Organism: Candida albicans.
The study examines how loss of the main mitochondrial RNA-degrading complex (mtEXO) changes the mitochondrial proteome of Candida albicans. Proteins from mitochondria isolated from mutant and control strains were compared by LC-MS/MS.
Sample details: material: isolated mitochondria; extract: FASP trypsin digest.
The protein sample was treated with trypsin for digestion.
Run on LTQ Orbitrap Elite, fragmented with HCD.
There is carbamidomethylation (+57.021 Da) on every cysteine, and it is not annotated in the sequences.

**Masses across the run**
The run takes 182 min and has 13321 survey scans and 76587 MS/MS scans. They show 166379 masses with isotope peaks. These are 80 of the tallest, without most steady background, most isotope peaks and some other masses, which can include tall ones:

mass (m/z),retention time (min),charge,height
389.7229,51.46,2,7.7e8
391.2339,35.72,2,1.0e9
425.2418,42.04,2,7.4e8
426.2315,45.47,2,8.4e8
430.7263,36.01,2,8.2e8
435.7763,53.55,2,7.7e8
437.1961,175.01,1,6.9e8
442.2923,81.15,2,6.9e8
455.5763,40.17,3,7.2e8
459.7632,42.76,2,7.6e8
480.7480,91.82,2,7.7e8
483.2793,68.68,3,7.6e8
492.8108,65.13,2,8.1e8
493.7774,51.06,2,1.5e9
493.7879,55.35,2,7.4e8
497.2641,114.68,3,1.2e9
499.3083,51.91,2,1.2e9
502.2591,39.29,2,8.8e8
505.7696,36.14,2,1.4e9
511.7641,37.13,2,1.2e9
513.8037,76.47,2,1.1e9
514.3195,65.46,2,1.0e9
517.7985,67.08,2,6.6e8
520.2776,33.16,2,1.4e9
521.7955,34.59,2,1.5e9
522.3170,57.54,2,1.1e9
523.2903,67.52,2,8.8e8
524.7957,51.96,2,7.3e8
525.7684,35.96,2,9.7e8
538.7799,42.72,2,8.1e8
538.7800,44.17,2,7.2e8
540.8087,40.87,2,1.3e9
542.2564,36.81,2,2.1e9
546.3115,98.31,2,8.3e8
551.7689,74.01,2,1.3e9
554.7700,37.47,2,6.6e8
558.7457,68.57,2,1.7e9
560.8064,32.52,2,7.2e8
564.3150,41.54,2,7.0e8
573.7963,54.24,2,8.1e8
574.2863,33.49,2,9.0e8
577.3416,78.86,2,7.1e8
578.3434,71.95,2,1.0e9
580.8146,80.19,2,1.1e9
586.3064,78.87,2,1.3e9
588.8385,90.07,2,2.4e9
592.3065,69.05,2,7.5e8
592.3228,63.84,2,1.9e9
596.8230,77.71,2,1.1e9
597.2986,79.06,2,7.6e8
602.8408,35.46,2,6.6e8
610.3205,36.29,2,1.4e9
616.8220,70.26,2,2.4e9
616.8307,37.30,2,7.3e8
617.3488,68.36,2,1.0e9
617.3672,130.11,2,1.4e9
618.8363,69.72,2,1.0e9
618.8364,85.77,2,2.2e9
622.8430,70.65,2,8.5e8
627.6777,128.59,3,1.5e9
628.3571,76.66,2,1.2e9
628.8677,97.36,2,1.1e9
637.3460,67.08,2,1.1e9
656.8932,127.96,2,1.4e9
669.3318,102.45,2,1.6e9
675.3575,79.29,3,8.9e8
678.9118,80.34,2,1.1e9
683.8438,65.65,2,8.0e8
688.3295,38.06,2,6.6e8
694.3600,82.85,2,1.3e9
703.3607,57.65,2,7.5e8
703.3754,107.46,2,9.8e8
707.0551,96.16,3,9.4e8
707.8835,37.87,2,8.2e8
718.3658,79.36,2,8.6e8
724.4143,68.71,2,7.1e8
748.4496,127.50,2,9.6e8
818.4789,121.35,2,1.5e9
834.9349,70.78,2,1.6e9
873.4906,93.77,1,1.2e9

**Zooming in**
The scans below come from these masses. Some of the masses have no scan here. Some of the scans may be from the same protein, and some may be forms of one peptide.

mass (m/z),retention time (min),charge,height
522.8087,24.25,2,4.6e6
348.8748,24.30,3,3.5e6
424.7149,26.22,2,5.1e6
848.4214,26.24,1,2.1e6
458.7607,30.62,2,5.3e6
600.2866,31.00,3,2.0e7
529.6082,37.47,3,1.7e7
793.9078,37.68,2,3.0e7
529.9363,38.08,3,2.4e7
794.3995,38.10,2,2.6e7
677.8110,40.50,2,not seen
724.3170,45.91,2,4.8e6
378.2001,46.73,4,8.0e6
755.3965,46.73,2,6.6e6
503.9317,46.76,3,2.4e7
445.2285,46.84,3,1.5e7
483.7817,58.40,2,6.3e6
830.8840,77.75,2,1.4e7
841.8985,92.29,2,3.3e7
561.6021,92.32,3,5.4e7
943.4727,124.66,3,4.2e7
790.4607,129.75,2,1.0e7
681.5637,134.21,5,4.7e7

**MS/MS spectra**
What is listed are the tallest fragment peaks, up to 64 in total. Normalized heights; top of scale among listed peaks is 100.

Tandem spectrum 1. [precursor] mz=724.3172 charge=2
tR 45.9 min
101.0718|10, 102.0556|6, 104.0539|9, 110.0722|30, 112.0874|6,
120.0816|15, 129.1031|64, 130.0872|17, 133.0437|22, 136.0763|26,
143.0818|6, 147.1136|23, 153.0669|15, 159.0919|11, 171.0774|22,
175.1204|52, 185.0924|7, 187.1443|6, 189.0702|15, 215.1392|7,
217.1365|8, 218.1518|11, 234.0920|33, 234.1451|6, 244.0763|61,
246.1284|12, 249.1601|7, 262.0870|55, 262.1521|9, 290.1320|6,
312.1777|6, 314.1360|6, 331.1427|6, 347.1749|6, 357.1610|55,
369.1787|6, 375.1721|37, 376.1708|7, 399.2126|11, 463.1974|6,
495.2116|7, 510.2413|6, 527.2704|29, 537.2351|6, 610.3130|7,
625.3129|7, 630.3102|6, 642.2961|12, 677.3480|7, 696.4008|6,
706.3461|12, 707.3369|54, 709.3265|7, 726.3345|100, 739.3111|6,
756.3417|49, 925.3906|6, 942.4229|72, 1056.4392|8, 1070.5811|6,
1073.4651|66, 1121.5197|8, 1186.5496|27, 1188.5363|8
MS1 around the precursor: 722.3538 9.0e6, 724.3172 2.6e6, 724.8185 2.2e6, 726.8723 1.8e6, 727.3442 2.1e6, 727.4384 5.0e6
Ion assignments: y1 +R at 175.1204, y2 +H at 312.1777, y3 +S at 399.2126, y4 +Q at 527.2704, y5 +D at 642.2961, y6 +N at 756.3417, y7 +W at 942.4229, y8 +M at 1073.4651, y8++ at 537.2351, y9 +I at 1186.5496, b2 +CT at 262.0870, b3 +I at 375.1721, y4-NH3 at 510.2413, y6-NH3 at 739.3111, y7-NH3 at 925.3906, y7-NH3++ at 463.1974, y8-NH3 at 1056.4392, b2-H2O at 244.0763, b3-H2O at 357.1610, a1 at 133.0437, a2 at 234.0920, a3 at 347.1749, TI-CO internal at 187.1443, TI internal at 215.1392, imm. Q at 101.0718, imm. M at 104.0539, imm. H at 110.0722, imm. R-NH3 at 112.0874, imm. W at 159.0919
Peptide: CTIMWNDQSHR - 99%

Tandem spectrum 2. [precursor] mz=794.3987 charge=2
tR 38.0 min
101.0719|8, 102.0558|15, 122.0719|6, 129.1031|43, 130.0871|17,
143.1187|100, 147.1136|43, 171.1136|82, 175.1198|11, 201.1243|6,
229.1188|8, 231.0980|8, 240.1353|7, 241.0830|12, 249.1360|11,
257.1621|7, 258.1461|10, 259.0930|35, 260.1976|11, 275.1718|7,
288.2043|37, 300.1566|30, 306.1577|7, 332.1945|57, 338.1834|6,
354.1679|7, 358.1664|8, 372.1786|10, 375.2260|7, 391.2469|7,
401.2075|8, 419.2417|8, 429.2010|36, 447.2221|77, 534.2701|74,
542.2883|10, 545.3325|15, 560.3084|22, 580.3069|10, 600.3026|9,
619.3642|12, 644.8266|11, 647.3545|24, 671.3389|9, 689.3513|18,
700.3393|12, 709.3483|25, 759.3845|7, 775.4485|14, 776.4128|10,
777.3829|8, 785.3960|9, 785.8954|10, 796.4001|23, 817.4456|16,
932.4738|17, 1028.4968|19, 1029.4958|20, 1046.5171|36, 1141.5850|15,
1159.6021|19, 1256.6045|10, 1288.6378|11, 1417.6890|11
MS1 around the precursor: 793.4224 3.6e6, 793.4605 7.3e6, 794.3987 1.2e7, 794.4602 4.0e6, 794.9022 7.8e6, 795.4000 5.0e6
Ion assignments: y1 +K at 147.1136, y2 +Q at 275.1718, y3 +G at 332.1945, y4 +N(+0.98) at 447.2221, y5 +I at 560.3084, y6 +E at 689.3513, y7 +K at 817.4456, y8 +D at 932.4738, y9 +N at 1046.5171, y10 +L at 1159.6021, y10++ at 580.3069, y11 +E at 1288.6378, y11++ at 644.8266, y12 +E at 1417.6890, y12++ at 709.3483, b2 +AV at 171.1136, b3 +E at 300.1566, b4 +E at 429.2010, b5 +L at 542.2883, b9 at 1028.4968, b10 +I at 1141.5850, b11 +N(+0.98) at 1256.6045, y1-H2O at 129.1031, y1-NH3 at 130.0871, y2-H2O at 257.1621, y2-NH3 at 258.1461, y6-H2O at 671.3389, y9-NH3 at 1029.4958, y12-H2O++ at 700.3393, a2 at 143.1187, a4 at 401.2075, prec-H2O++ at 785.3960, prec-NH3++ at 785.8954, VE-CO internal at 201.1243, VE internal at 229.1188, EE-CO internal at 231.0980, EE-H2O internal at 241.0830, EE internal at 259.0930, EEL-H2O internal at 354.1679, EEL internal at 372.1786, imm. Q at 101.0719, imm. E at 102.0558
Peptide: AVEELNDKEIN(+0.98)GQK - 99%

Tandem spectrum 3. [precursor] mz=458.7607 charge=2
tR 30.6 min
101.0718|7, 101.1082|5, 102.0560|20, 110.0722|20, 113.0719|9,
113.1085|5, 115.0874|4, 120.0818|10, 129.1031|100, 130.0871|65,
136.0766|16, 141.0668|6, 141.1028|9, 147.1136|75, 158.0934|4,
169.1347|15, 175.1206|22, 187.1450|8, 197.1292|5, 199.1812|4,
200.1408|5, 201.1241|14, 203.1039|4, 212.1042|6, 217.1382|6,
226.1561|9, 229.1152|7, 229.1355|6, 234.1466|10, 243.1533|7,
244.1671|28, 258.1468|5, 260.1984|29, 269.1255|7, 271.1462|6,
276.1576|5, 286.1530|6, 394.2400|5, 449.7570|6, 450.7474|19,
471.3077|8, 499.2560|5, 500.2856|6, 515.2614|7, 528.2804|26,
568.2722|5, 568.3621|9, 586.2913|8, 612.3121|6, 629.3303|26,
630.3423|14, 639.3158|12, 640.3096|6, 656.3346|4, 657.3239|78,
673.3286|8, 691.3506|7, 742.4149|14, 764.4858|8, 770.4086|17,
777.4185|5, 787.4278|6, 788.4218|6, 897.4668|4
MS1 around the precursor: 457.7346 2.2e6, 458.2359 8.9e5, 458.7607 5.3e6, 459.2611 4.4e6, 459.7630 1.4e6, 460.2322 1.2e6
Ion assignments: y1 +K at 147.1136, y2 +L at 260.1984, y6++ at 394.2400, b2 +ER at 286.1530, b4 +LE at 528.2804, b5 +E at 657.3239, b6 +L at 770.4086, y1-H2O at 129.1031, y1-NH3 at 130.0871, b2-NH3 at 269.1255, b5-H2O at 639.3158, a1 at 102.0560, a4 at 500.2856, a5 at 629.3303, a6 at 742.4149, prec-H2O++ at 449.7570, imm. K at 101.1082
Peptide: ERLEELK - 95%

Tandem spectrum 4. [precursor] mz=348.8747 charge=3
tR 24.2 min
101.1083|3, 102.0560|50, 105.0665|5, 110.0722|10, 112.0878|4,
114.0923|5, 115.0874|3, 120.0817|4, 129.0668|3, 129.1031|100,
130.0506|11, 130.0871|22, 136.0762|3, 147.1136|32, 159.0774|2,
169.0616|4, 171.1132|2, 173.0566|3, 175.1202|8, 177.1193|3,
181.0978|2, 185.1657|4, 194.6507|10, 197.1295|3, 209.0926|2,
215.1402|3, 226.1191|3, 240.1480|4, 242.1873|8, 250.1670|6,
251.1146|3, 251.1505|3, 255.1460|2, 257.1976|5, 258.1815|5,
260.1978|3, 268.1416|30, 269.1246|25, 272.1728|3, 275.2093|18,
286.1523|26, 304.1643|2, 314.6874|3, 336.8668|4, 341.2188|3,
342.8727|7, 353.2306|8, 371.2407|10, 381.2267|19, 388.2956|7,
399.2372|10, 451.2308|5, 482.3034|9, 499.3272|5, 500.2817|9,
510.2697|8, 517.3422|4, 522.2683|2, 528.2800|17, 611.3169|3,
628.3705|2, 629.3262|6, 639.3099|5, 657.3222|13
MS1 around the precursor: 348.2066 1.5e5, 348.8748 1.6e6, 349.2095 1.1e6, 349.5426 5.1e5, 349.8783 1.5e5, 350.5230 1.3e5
Relative to scan 3, the neutral mass is about 128.10 Da heavier. Shared peaks include that scan's b2, b4, b5 and y1. Moved by the same mass: that scan's y2 to 388.2956 (y3 here).
Ion assignments: y1 +K at 147.1136, y2 +K at 275.2093, y3 +L at 388.2956, y3++ at 194.6507, y4 +E at 517.3422, b2 +ER at 286.1523, b3 +L at 399.2372, b4 +E at 528.2800, b5 +E at 657.3222, y1-H2O at 129.1031, y1-NH3 at 130.0871, y2-H2O at 257.1976, y2-NH3 at 258.1815, y4-H2O at 499.3272, y4-H2O++ at 250.1670, y5-H2O at 628.3705, y5-H2O++ at 314.6874, b2-H2O at 268.1416, b2-NH3 at 269.1246, b3-H2O at 381.2267, b4-H2O at 510.2697, b5-H2O at 639.3099, a1 at 102.0560, a3 at 371.2407, a4 at 500.2817, a5 at 629.3262, prec-H2O+++ at 342.8727, LK internal at 242.1873, imm. K at 101.1083, imm. R-NH3 at 112.0878
Peptide: ERLEELKK - 99%

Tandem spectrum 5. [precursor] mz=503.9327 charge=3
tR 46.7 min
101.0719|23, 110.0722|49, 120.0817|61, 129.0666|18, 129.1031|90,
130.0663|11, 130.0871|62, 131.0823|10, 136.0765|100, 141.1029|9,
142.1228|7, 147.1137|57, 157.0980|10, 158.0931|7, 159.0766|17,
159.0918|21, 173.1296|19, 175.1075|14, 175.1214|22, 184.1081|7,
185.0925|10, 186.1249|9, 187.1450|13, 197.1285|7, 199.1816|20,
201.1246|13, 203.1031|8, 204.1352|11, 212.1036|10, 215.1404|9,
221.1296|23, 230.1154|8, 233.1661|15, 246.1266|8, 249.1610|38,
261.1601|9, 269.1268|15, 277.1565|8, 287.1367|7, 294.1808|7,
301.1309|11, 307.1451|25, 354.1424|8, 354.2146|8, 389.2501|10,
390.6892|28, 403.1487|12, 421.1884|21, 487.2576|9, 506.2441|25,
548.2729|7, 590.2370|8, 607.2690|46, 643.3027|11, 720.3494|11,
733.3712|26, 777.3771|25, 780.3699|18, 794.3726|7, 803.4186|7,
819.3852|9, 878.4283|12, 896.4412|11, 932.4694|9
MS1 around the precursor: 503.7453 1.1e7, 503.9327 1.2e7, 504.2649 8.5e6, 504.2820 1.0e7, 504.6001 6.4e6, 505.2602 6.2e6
Ion assignments: y1 +K at 147.1137, y2 +G at 204.1352, y7 at 819.3852, y8 +L at 932.4694, y9++ +Y at 548.2729, b2 +IT at 215.1404, y1-H2O at 129.1031, y1-NH3 at 130.0871, y2-H2O at 186.1249, b2-H2O at 197.1285, a2 at 187.1450, imm. Q at 101.0719, imm. Y at 136.0765
Peptide: ITSIYLEKDQDGK - 99%
Likely also present: GATGIWNCK [z=2] - b2 at 129.0666, b3 at 230.1154, b4 at 287.1367, y2 at 307.1451, y3 at 421.1884, y4 at 607.2690, y5 at 720.3494, y6 at 777.3771, y7 at 878.4283

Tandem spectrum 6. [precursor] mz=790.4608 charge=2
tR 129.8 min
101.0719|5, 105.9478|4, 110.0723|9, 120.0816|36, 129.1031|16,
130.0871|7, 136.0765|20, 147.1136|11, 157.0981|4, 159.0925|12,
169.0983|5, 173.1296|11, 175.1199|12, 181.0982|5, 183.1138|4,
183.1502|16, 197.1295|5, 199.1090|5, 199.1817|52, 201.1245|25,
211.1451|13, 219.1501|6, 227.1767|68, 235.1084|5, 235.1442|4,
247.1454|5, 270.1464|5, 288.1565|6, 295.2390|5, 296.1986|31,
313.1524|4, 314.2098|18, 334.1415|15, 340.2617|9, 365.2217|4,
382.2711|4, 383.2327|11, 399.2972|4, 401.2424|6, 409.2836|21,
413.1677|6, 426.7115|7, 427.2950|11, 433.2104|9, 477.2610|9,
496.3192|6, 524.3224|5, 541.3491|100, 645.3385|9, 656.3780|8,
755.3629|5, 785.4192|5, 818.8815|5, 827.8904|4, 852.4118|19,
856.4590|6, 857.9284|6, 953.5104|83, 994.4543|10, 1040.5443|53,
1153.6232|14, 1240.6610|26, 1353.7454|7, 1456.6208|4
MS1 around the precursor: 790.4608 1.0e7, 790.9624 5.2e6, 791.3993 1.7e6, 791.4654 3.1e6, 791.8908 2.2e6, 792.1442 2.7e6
Ion assignments: y1 +R at 175.1199, y5 at 541.3491, y6 +D at 656.3780, y7 +E at 785.4192, y8 +A at 856.4590, y9 +P at 953.5104, y9++ at 477.2610, y10 +S at 1040.5443, y11 +L at 1153.6232, y12 +S at 1240.6610, y13 +L at 1353.7454, b2 +LL at 227.1767, b3 +L at 340.2617, b4 +S at 427.2950, y5-NH3 at 524.3224, b4-H2O at 409.2836, a2 at 199.1817, a4 at 399.2972, GV-CO internal at 129.1031, GV internal at 157.0981, PA internal at 169.0983, LS-CO internal at 173.1296, LS-H2O internal at 183.1138, PL-CO internal at 183.1502, LS internal at 201.1245, PL internal at 211.1451, SLS-H2O internal at 270.1464, SLS internal at 288.1565, LLS-H2O internal at 296.1986, LLS internal at 314.2098, LSLS internal at 401.2424, PAED internal at 413.1677
Peptide: LLLSLSPAEDPLGVR - 99%

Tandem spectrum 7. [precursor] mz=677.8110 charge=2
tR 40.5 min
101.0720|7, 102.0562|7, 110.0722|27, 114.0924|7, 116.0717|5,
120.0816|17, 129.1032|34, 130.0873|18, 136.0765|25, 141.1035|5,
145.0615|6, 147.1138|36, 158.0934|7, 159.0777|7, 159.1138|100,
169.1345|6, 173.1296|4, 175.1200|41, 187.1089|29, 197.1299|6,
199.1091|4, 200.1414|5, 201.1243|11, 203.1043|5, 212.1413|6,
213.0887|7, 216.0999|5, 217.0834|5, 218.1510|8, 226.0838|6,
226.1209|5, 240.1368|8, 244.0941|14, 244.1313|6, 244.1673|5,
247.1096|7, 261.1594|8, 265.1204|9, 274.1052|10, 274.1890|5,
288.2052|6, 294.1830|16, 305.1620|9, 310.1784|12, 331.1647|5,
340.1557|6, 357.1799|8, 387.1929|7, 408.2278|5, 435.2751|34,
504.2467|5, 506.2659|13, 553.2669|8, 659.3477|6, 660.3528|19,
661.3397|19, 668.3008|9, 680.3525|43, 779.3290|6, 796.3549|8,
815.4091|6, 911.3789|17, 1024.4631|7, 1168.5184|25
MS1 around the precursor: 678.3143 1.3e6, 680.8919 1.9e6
Ion assignments: y1 +K at 147.1138, y2 +Y at 310.1784, y4 +NE at 553.2669, y5 +D at 668.3008, y6 +Q at 796.3549, y7 +D at 911.3789, y8 +L at 1024.4631, y10 +GS at 1168.5184, b2 +SV at 187.1089, b3 +G at 244.1313, b4 +S at 331.1647, y1-H2O at 129.1032, y1-NH3 at 130.0873, y6-NH3 at 779.3290, b3-H2O at 226.1209, a2 at 159.1138, LDQ internal at 357.1799, imm. Q at 101.0720, imm. E at 102.0562, imm. Y at 136.0765
Peptide: SVGSLDQDNEYK - 99%

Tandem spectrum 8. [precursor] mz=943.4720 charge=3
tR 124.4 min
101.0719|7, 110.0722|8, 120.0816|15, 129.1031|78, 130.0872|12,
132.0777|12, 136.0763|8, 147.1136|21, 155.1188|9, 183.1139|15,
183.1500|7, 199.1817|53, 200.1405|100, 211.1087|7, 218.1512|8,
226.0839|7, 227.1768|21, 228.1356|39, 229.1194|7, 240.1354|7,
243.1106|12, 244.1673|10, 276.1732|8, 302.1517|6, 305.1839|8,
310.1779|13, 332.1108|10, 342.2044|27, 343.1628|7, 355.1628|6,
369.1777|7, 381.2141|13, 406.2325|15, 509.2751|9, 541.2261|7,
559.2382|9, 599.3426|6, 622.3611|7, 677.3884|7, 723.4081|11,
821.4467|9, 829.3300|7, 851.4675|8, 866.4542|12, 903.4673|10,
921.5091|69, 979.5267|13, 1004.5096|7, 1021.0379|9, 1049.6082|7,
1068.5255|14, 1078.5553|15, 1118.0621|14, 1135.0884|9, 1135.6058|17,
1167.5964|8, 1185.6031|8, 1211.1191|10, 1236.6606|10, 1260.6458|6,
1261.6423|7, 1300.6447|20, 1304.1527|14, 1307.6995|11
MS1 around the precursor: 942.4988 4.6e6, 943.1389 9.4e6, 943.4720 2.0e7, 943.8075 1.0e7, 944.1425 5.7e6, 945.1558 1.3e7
Ion assignments: y1 +K at 147.1136, y2 +A at 218.1512, y3 +S at 305.1839, y4 +T at 406.2325, y7 +GTI at 677.3884, y9 +PF at 921.5091, y10 +K at 1049.6082, y18++ at 1021.0379, y19++ +D at 1078.5553, y20++ +I at 1135.0884, y21++ +T at 1185.6031, y23++ +DD at 1300.6447, b2 +NL at 228.1356, b3 +D at 343.1628, b5 +DT at 559.2382, y1-H2O at 129.1031, y1-NH3 at 130.0872, y12-H2O at 1307.6995, b2-NH3 at 211.1087, b5-H2O at 541.2261, a2 at 200.1405, LD internal at 229.1194, FK internal at 276.1732, PFG internal at 302.1517, DDT internal at 332.1108, imm. F at 120.0816
Peptide: NLDDTIDSEKLEEEFKPFGTITSAK as its M+1 isotope - 99%

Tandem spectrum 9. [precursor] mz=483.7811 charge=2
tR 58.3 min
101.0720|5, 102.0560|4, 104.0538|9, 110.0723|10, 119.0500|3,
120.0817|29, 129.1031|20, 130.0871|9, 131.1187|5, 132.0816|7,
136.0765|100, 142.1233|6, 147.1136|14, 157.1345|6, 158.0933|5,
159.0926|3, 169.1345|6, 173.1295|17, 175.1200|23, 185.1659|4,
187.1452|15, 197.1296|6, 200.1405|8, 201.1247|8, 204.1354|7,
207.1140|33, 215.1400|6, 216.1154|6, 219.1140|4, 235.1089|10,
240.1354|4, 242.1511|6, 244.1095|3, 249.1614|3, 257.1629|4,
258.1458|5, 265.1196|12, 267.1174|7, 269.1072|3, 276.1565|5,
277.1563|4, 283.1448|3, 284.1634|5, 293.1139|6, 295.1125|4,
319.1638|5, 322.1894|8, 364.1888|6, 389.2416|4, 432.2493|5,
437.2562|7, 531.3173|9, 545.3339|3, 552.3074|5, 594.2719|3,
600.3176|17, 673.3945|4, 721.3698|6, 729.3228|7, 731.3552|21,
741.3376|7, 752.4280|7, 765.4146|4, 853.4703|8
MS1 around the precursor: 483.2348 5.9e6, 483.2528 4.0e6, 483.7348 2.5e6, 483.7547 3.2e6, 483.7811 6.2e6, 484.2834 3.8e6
Relative to scan 5, the neutral mass is about 543.23 Da lighter. Shared peaks include that scan's b2 and y1. Moved by the same mass: that scan's y7 to 276.1565 (y2 here), y8 to 389.2416 (y3 here).
Ion assignments: y1 +K at 147.1136, y2 +E at 276.1565, y3 +L at 389.2416, y4 +Y at 552.3074, y6 +SI at 752.4280, y7 +T at 853.4703, b2 +IT at 215.1400, y1-H2O at 129.1031, y1-NH3 at 130.0871, y2-H2O at 258.1458, b2-H2O at 197.1296, b3-H2O at 284.1634, b6-H2O at 673.3945, a2 at 187.1452, SIY internal at 364.1888, imm. E at 102.0560, imm. Y at 136.0765
Peptide: ITSIYLEK - 99%

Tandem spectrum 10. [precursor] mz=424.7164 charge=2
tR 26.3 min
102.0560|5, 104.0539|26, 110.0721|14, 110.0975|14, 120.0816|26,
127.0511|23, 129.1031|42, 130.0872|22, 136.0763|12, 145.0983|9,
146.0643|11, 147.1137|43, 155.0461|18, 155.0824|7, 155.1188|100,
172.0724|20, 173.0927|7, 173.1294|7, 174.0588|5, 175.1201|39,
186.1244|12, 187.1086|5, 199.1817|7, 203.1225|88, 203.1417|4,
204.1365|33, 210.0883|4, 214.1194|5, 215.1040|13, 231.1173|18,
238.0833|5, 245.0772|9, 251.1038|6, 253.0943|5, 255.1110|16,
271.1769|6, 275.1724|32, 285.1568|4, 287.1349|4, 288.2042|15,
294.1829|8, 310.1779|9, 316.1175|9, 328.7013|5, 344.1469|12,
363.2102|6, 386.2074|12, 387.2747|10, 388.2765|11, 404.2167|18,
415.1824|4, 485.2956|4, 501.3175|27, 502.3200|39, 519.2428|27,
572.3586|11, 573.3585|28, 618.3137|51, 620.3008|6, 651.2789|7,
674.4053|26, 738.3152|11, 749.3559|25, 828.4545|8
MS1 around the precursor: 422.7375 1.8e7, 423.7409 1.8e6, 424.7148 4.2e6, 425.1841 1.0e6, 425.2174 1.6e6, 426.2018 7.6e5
Ion assignments: y1 +K at 147.1137, y2 +G at 204.1365, y3 +A at 275.1724, y4 +E at 404.2167, y5 +D at 519.2428, y6 +V at 618.3137, y7 +M at 749.3559, b2 +VM at 231.1173, y1-H2O at 129.1031, y1-NH3 at 130.0872, y2-H2O at 186.1244, y2-NH3 at 187.1086, y4-H2O at 386.2074, a2 at 203.1225, DEA internal at 316.1175, VDE internal at 344.1469, VDEA internal at 415.1824, imm. E at 102.0560, imm. M at 104.0539
Peptide: VMVDEAGK - 99%

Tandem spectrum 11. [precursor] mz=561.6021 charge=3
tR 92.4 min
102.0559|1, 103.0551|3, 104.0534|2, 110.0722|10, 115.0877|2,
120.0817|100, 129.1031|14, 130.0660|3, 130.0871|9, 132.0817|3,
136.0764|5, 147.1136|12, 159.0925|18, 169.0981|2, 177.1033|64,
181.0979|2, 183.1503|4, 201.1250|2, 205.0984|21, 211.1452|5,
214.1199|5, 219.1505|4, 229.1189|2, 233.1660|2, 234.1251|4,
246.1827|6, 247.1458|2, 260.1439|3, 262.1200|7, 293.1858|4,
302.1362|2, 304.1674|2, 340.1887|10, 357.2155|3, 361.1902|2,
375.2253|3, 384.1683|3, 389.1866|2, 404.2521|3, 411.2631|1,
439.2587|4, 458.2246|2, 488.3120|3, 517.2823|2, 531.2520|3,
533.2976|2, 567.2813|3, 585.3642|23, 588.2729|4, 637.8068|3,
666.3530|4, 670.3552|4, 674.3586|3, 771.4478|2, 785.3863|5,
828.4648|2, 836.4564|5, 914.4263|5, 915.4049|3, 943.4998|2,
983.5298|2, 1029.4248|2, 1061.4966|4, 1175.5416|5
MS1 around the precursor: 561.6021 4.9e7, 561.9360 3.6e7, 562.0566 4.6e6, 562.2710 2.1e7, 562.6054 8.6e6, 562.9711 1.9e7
Ion assignments: y1 +K at 147.1136, y2 +V at 246.1827, y4 +SA at 404.2521, y5 +E at 533.2976, y6 +H at 670.3552, y7 +D at 785.3863, y8 +E at 914.4263, y9 +F at 1061.4966, y9++ at 531.2520, y10 +N at 1175.5416, y10++ at 588.2729, y11++ +V at 637.8068, b2 +GF at 205.0984, b3 +G at 262.1200, y1-H2O at 129.1031, y1-NH3 at 130.0871, a2 at 177.1033, a3 at 234.1251, VN internal at 214.1199, FV-CO internal at 219.1505, FV internal at 247.1458, GFV internal at 304.1674, FVN internal at 361.1902, imm. E at 102.0559, imm. H at 110.0722, imm. F at 120.0817
Peptide: GFGFVNFEDHESAVK - 99%

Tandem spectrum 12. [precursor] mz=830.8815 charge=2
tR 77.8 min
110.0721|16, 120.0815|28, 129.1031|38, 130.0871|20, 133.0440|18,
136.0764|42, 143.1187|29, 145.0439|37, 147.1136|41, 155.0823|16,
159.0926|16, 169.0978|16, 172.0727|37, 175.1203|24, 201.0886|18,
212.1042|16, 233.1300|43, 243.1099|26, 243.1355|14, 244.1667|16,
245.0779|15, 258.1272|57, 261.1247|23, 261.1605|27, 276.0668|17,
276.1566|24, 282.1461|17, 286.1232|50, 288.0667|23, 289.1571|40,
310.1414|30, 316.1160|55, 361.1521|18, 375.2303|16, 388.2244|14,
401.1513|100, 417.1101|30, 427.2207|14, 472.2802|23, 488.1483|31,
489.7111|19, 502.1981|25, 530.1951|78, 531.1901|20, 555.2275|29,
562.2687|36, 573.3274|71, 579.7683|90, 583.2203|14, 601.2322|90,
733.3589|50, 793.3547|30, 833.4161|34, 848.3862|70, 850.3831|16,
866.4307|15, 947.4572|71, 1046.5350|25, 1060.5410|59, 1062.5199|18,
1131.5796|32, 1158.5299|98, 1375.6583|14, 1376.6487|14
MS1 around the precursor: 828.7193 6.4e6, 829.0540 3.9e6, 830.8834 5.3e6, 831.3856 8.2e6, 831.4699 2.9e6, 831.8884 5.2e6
Ion assignments: y1 +R at 175.1203, y6 at 793.3547, y10 at 1158.5299, y10++ at 579.7683, b2 +GN at 172.0727, b3 +A at 243.1099, b9-H2O at 850.3831, imm. Y at 136.0764
Peptide: GNAPYPGPNPQMMMR - 90%

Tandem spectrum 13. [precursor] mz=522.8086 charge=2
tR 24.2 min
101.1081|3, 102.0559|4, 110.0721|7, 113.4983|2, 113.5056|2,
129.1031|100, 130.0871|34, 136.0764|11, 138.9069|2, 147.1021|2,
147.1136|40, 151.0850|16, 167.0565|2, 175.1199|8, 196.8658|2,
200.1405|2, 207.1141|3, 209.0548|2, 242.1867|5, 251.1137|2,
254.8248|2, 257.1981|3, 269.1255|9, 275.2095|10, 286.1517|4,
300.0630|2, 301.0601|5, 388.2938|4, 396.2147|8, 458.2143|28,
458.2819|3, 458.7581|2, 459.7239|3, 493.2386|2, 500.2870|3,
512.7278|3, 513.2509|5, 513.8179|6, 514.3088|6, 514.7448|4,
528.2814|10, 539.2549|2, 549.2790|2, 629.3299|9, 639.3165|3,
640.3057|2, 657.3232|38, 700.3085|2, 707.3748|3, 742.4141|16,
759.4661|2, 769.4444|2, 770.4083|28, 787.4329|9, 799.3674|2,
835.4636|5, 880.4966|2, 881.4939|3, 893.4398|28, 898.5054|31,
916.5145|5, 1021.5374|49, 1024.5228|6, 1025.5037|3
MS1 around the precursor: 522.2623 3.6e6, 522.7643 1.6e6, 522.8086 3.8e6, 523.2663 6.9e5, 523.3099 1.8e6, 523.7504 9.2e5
The same neutral mass as scan 4, at another charge and at about the same time. The peaks in common include scan 4's b2, b4, b5, y1, y2 and y3.
Ion assignments: y1 +K at 147.1136, y2 +K at 275.2095, y3 +L at 388.2938, y6 +LEE at 759.4661, b2 +ER at 286.1517, b4 +LE at 528.2814, b5 +E at 657.3232, b6 +L at 770.4083, b7 +K at 898.5054, y1-H2O at 129.1031, y1-NH3 at 130.0871, y2-H2O at 257.1981, b2-NH3 at 269.1255, b5-H2O at 639.3165, b7-H2O at 880.4966, a1 at 102.0559, a4 at 500.2870, a5 at 629.3299, a6 at 742.4141, imm. K at 101.1081
Peptide: ERLEELKK - 99%

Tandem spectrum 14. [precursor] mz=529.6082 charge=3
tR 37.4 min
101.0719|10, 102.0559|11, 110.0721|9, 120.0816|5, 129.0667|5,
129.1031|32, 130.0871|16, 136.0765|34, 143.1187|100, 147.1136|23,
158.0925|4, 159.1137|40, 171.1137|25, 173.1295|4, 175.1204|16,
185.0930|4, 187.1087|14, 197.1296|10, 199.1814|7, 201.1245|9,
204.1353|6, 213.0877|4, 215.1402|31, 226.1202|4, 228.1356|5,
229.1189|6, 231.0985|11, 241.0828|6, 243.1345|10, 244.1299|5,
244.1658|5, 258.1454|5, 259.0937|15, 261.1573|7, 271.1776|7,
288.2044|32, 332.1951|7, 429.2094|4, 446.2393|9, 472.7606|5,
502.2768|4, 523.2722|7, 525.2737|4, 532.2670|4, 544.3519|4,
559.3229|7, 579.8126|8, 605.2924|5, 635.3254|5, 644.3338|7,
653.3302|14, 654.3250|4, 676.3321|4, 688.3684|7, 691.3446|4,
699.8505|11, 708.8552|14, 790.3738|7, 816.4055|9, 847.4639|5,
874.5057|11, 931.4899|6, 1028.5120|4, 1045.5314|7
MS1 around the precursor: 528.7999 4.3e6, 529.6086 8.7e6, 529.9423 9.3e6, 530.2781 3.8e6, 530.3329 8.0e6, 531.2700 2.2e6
Relative to scan 2, the neutral mass is about 0.98 Da lighter. Shared peaks include scan 2's b2, y1 and y3. Shifted by that mass: scan 2's y4 to 446.2393, y5 to 559.3229, y6 to 688.3684, y8 to 931.4899, y9 to 1045.5314.
Ion assignments: y1 +K at 147.1136, y3 +GQ at 332.1951, y4 +N at 446.2393, y5 +I at 559.3229, y6 +E at 688.3684, y8 +DK at 931.4899, y9 +N at 1045.5314, y9++ at 523.2722, y10++ +L at 579.8126, y11++ +E at 644.3338, y12++ +E at 708.8552, b2 +AV at 171.1137, y1-H2O at 129.1031, y1-NH3 at 130.0871, y2-NH3 at 258.1454, y4-NH3 at 429.2094, y9-NH3 at 1028.5120, y11-H2O++ at 635.3254, y12-H2O++ at 699.8505, a2 at 143.1187, imm. Q at 101.0719, imm. E at 102.0559
Peptide: AVEELNDKEINGQK - 99%

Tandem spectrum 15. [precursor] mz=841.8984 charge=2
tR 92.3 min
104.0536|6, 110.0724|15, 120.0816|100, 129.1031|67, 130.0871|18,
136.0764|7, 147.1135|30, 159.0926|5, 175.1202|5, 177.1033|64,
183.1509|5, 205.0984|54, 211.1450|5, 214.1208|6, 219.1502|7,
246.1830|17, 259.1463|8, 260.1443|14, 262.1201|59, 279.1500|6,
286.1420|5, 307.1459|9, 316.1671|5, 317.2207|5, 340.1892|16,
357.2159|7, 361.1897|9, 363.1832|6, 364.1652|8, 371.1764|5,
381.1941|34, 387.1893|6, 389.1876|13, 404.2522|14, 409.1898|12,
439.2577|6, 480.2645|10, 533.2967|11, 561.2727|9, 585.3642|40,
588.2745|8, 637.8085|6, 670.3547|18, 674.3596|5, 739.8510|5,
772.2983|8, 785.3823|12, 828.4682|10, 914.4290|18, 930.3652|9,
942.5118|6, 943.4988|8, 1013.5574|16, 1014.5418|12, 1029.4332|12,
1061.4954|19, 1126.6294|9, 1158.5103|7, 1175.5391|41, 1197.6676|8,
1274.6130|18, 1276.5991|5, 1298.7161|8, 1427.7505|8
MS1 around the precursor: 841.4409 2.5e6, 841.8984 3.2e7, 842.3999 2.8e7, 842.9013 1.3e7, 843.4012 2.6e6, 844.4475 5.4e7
The same neutral mass as scan 11, in a different charge state and at about the same time. Recurring here: that scan's y5, y6, y7, y8, y9, y10, y10++ and y11++.
Ion assignments: y1 +K at 147.1135, y2 +V at 246.1830, y3 +A at 317.2207, y4 +S at 404.2522, y5 +E at 533.2967, y6 +H at 670.3547, y7 +D at 785.3823, y8 +E at 914.4290, y9 +F at 1061.4954, y10 +N at 1175.5391, y10++ at 588.2745, y11 +V at 1274.6130, y11++ at 637.8085, y13++ +GF at 739.8510, b2 +GF at 205.0984, b3 +G at 262.1201, b4 +F at 409.1898, y1-H2O at 129.1031, y1-NH3 at 130.0871, y10-NH3 at 1158.5103, a2 at 177.1033, a4 at 381.1941, VN internal at 214.1208, FVN internal at 361.1897, ESAV internal at 387.1893, imm. H at 110.0724, imm. F at 120.0816
Peptide: GFGFVNFEDHESAVK - 99%

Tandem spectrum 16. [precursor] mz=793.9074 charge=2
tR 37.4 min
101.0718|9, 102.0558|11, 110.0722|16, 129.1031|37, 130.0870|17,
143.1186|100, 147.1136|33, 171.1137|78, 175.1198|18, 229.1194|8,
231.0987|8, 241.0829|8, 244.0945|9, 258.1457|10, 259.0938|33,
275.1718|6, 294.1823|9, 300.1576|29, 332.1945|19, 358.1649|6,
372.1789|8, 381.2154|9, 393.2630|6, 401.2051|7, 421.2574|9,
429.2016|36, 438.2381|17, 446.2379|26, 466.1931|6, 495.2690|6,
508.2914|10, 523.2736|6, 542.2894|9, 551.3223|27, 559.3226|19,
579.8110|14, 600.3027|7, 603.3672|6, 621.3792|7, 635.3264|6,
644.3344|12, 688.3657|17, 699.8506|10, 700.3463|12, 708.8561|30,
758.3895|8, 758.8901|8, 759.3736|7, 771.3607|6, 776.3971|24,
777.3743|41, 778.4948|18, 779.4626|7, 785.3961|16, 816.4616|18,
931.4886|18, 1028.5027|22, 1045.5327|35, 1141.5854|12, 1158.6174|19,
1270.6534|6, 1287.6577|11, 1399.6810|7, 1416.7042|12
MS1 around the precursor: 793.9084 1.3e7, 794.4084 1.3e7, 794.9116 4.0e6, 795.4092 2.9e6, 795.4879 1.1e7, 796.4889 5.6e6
Same neutral mass as scan 14, in a different charge state and at about the same time. The peaks in common include that scan's y5, y6, y8, y9, y9++, y10++, y11++ and y12++.
Ion assignments: y1 +K at 147.1136, y2 +Q at 275.1718, y3 +G at 332.1945, y4 +N at 446.2379, y5 +I at 559.3226, y6 +E at 688.3657, y7 +K at 816.4616, y8 +D at 931.4886, y9 +N at 1045.5327, y9++ at 523.2736, y10 +L at 1158.6174, y10++ at 579.8110, y11 +E at 1287.6577, y11++ at 644.3344, y12 +E at 1416.7042, y12++ at 708.8561, y13++ +V at 758.3895, b2 +AV at 171.1137, b3 +E at 300.1576, b4 +E at 429.2016, b5 +L at 542.2894, b7 +ND at 771.3607, b9 +KE at 1028.5027, b10 +I at 1141.5854, y1-H2O at 129.1031, y1-NH3 at 130.0870, y2-NH3 at 258.1457, y11-H2O++ at 635.3264, y12-NH3 at 1399.6810, y12-H2O++ at 699.8506, y12-NH3++ at 700.3463, a2 at 143.1186, a4 at 401.2051, prec-NH3++ at 785.3961, VE internal at 229.1194, EE-CO internal at 231.0987, EE-H2O internal at 241.0829, EE internal at 259.0938, VEE internal at 358.1649, EEL internal at 372.1789, imm. Q at 101.0718, imm. E at 102.0558, y13++ iso1 at 758.8901
Peptide: AVEELNDKEINGQK - 99%

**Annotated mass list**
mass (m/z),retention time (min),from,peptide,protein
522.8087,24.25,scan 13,ERLEELKK,PAB1
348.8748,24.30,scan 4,ERLEELKK,PAB1
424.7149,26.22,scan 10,VMVDEAGK,PAB1
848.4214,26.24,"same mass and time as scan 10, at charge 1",VMVDEAGK,PAB1
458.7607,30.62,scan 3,ERLEELK,PAB1
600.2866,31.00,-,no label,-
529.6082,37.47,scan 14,AVEELNDKEINGQK,PAB1
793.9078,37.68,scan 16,AVEELNDKEINGQK,PAB1
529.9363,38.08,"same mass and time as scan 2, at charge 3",AVEELNDKEIN(+0.98)GQK,PAB1
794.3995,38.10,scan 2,AVEELNDKEIN(+0.98)GQK,PAB1
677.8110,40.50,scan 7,SVGSLDQDNEYK,Ribosome quality control complex subunit 1 (A0A1D8PHX5)
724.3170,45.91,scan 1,CTIMWNDQSHR,Ribosome quality control complex subunit 1 (A0A1D8PHX5)
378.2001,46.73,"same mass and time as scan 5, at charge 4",ITSIYLEKDQDGK,PAB1
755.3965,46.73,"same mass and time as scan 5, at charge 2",ITSIYLEKDQDGK,PAB1
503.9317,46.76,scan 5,ITSIYLEKDQDGK,PAB1
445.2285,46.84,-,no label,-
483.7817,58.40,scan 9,ITSIYLEK,PAB1
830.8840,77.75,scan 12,GNAPYPGPNPQMMMR,PAB1
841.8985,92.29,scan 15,GFGFVNFEDHESAVK,PAB1
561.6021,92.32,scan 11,GFGFVNFEDHESAVK,PAB1
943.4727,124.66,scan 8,NLDDTIDSEKLEEEFKPFGTITSAK as its M+1 isotope,PAB1
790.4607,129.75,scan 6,LLLSLSPAEDPLGVR,Ribosome quality control complex subunit 1 (A0A1D8PHX5)
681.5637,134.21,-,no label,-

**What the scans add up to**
- Scans 1, 6 and 7: 3 peptides of Ribosome quality control complex subunit 1 (CAALFM_C207610CA, A0A1D8PHX5). These scans cover residues 189-200, 443-457 and 562-572 of its 719 residues.
- Scans 2, 3, 4, 5, 8, 9, 10, 11, 12, 13, 14, 15 and 16: 9 peptides of Polyadenylate-binding protein, cytoplasmic and nuclear (PAB1, Q5AI15). These scans cover residues 259-271, 274-302, 313-320, 342-374 and 463-477 of its 629 residues.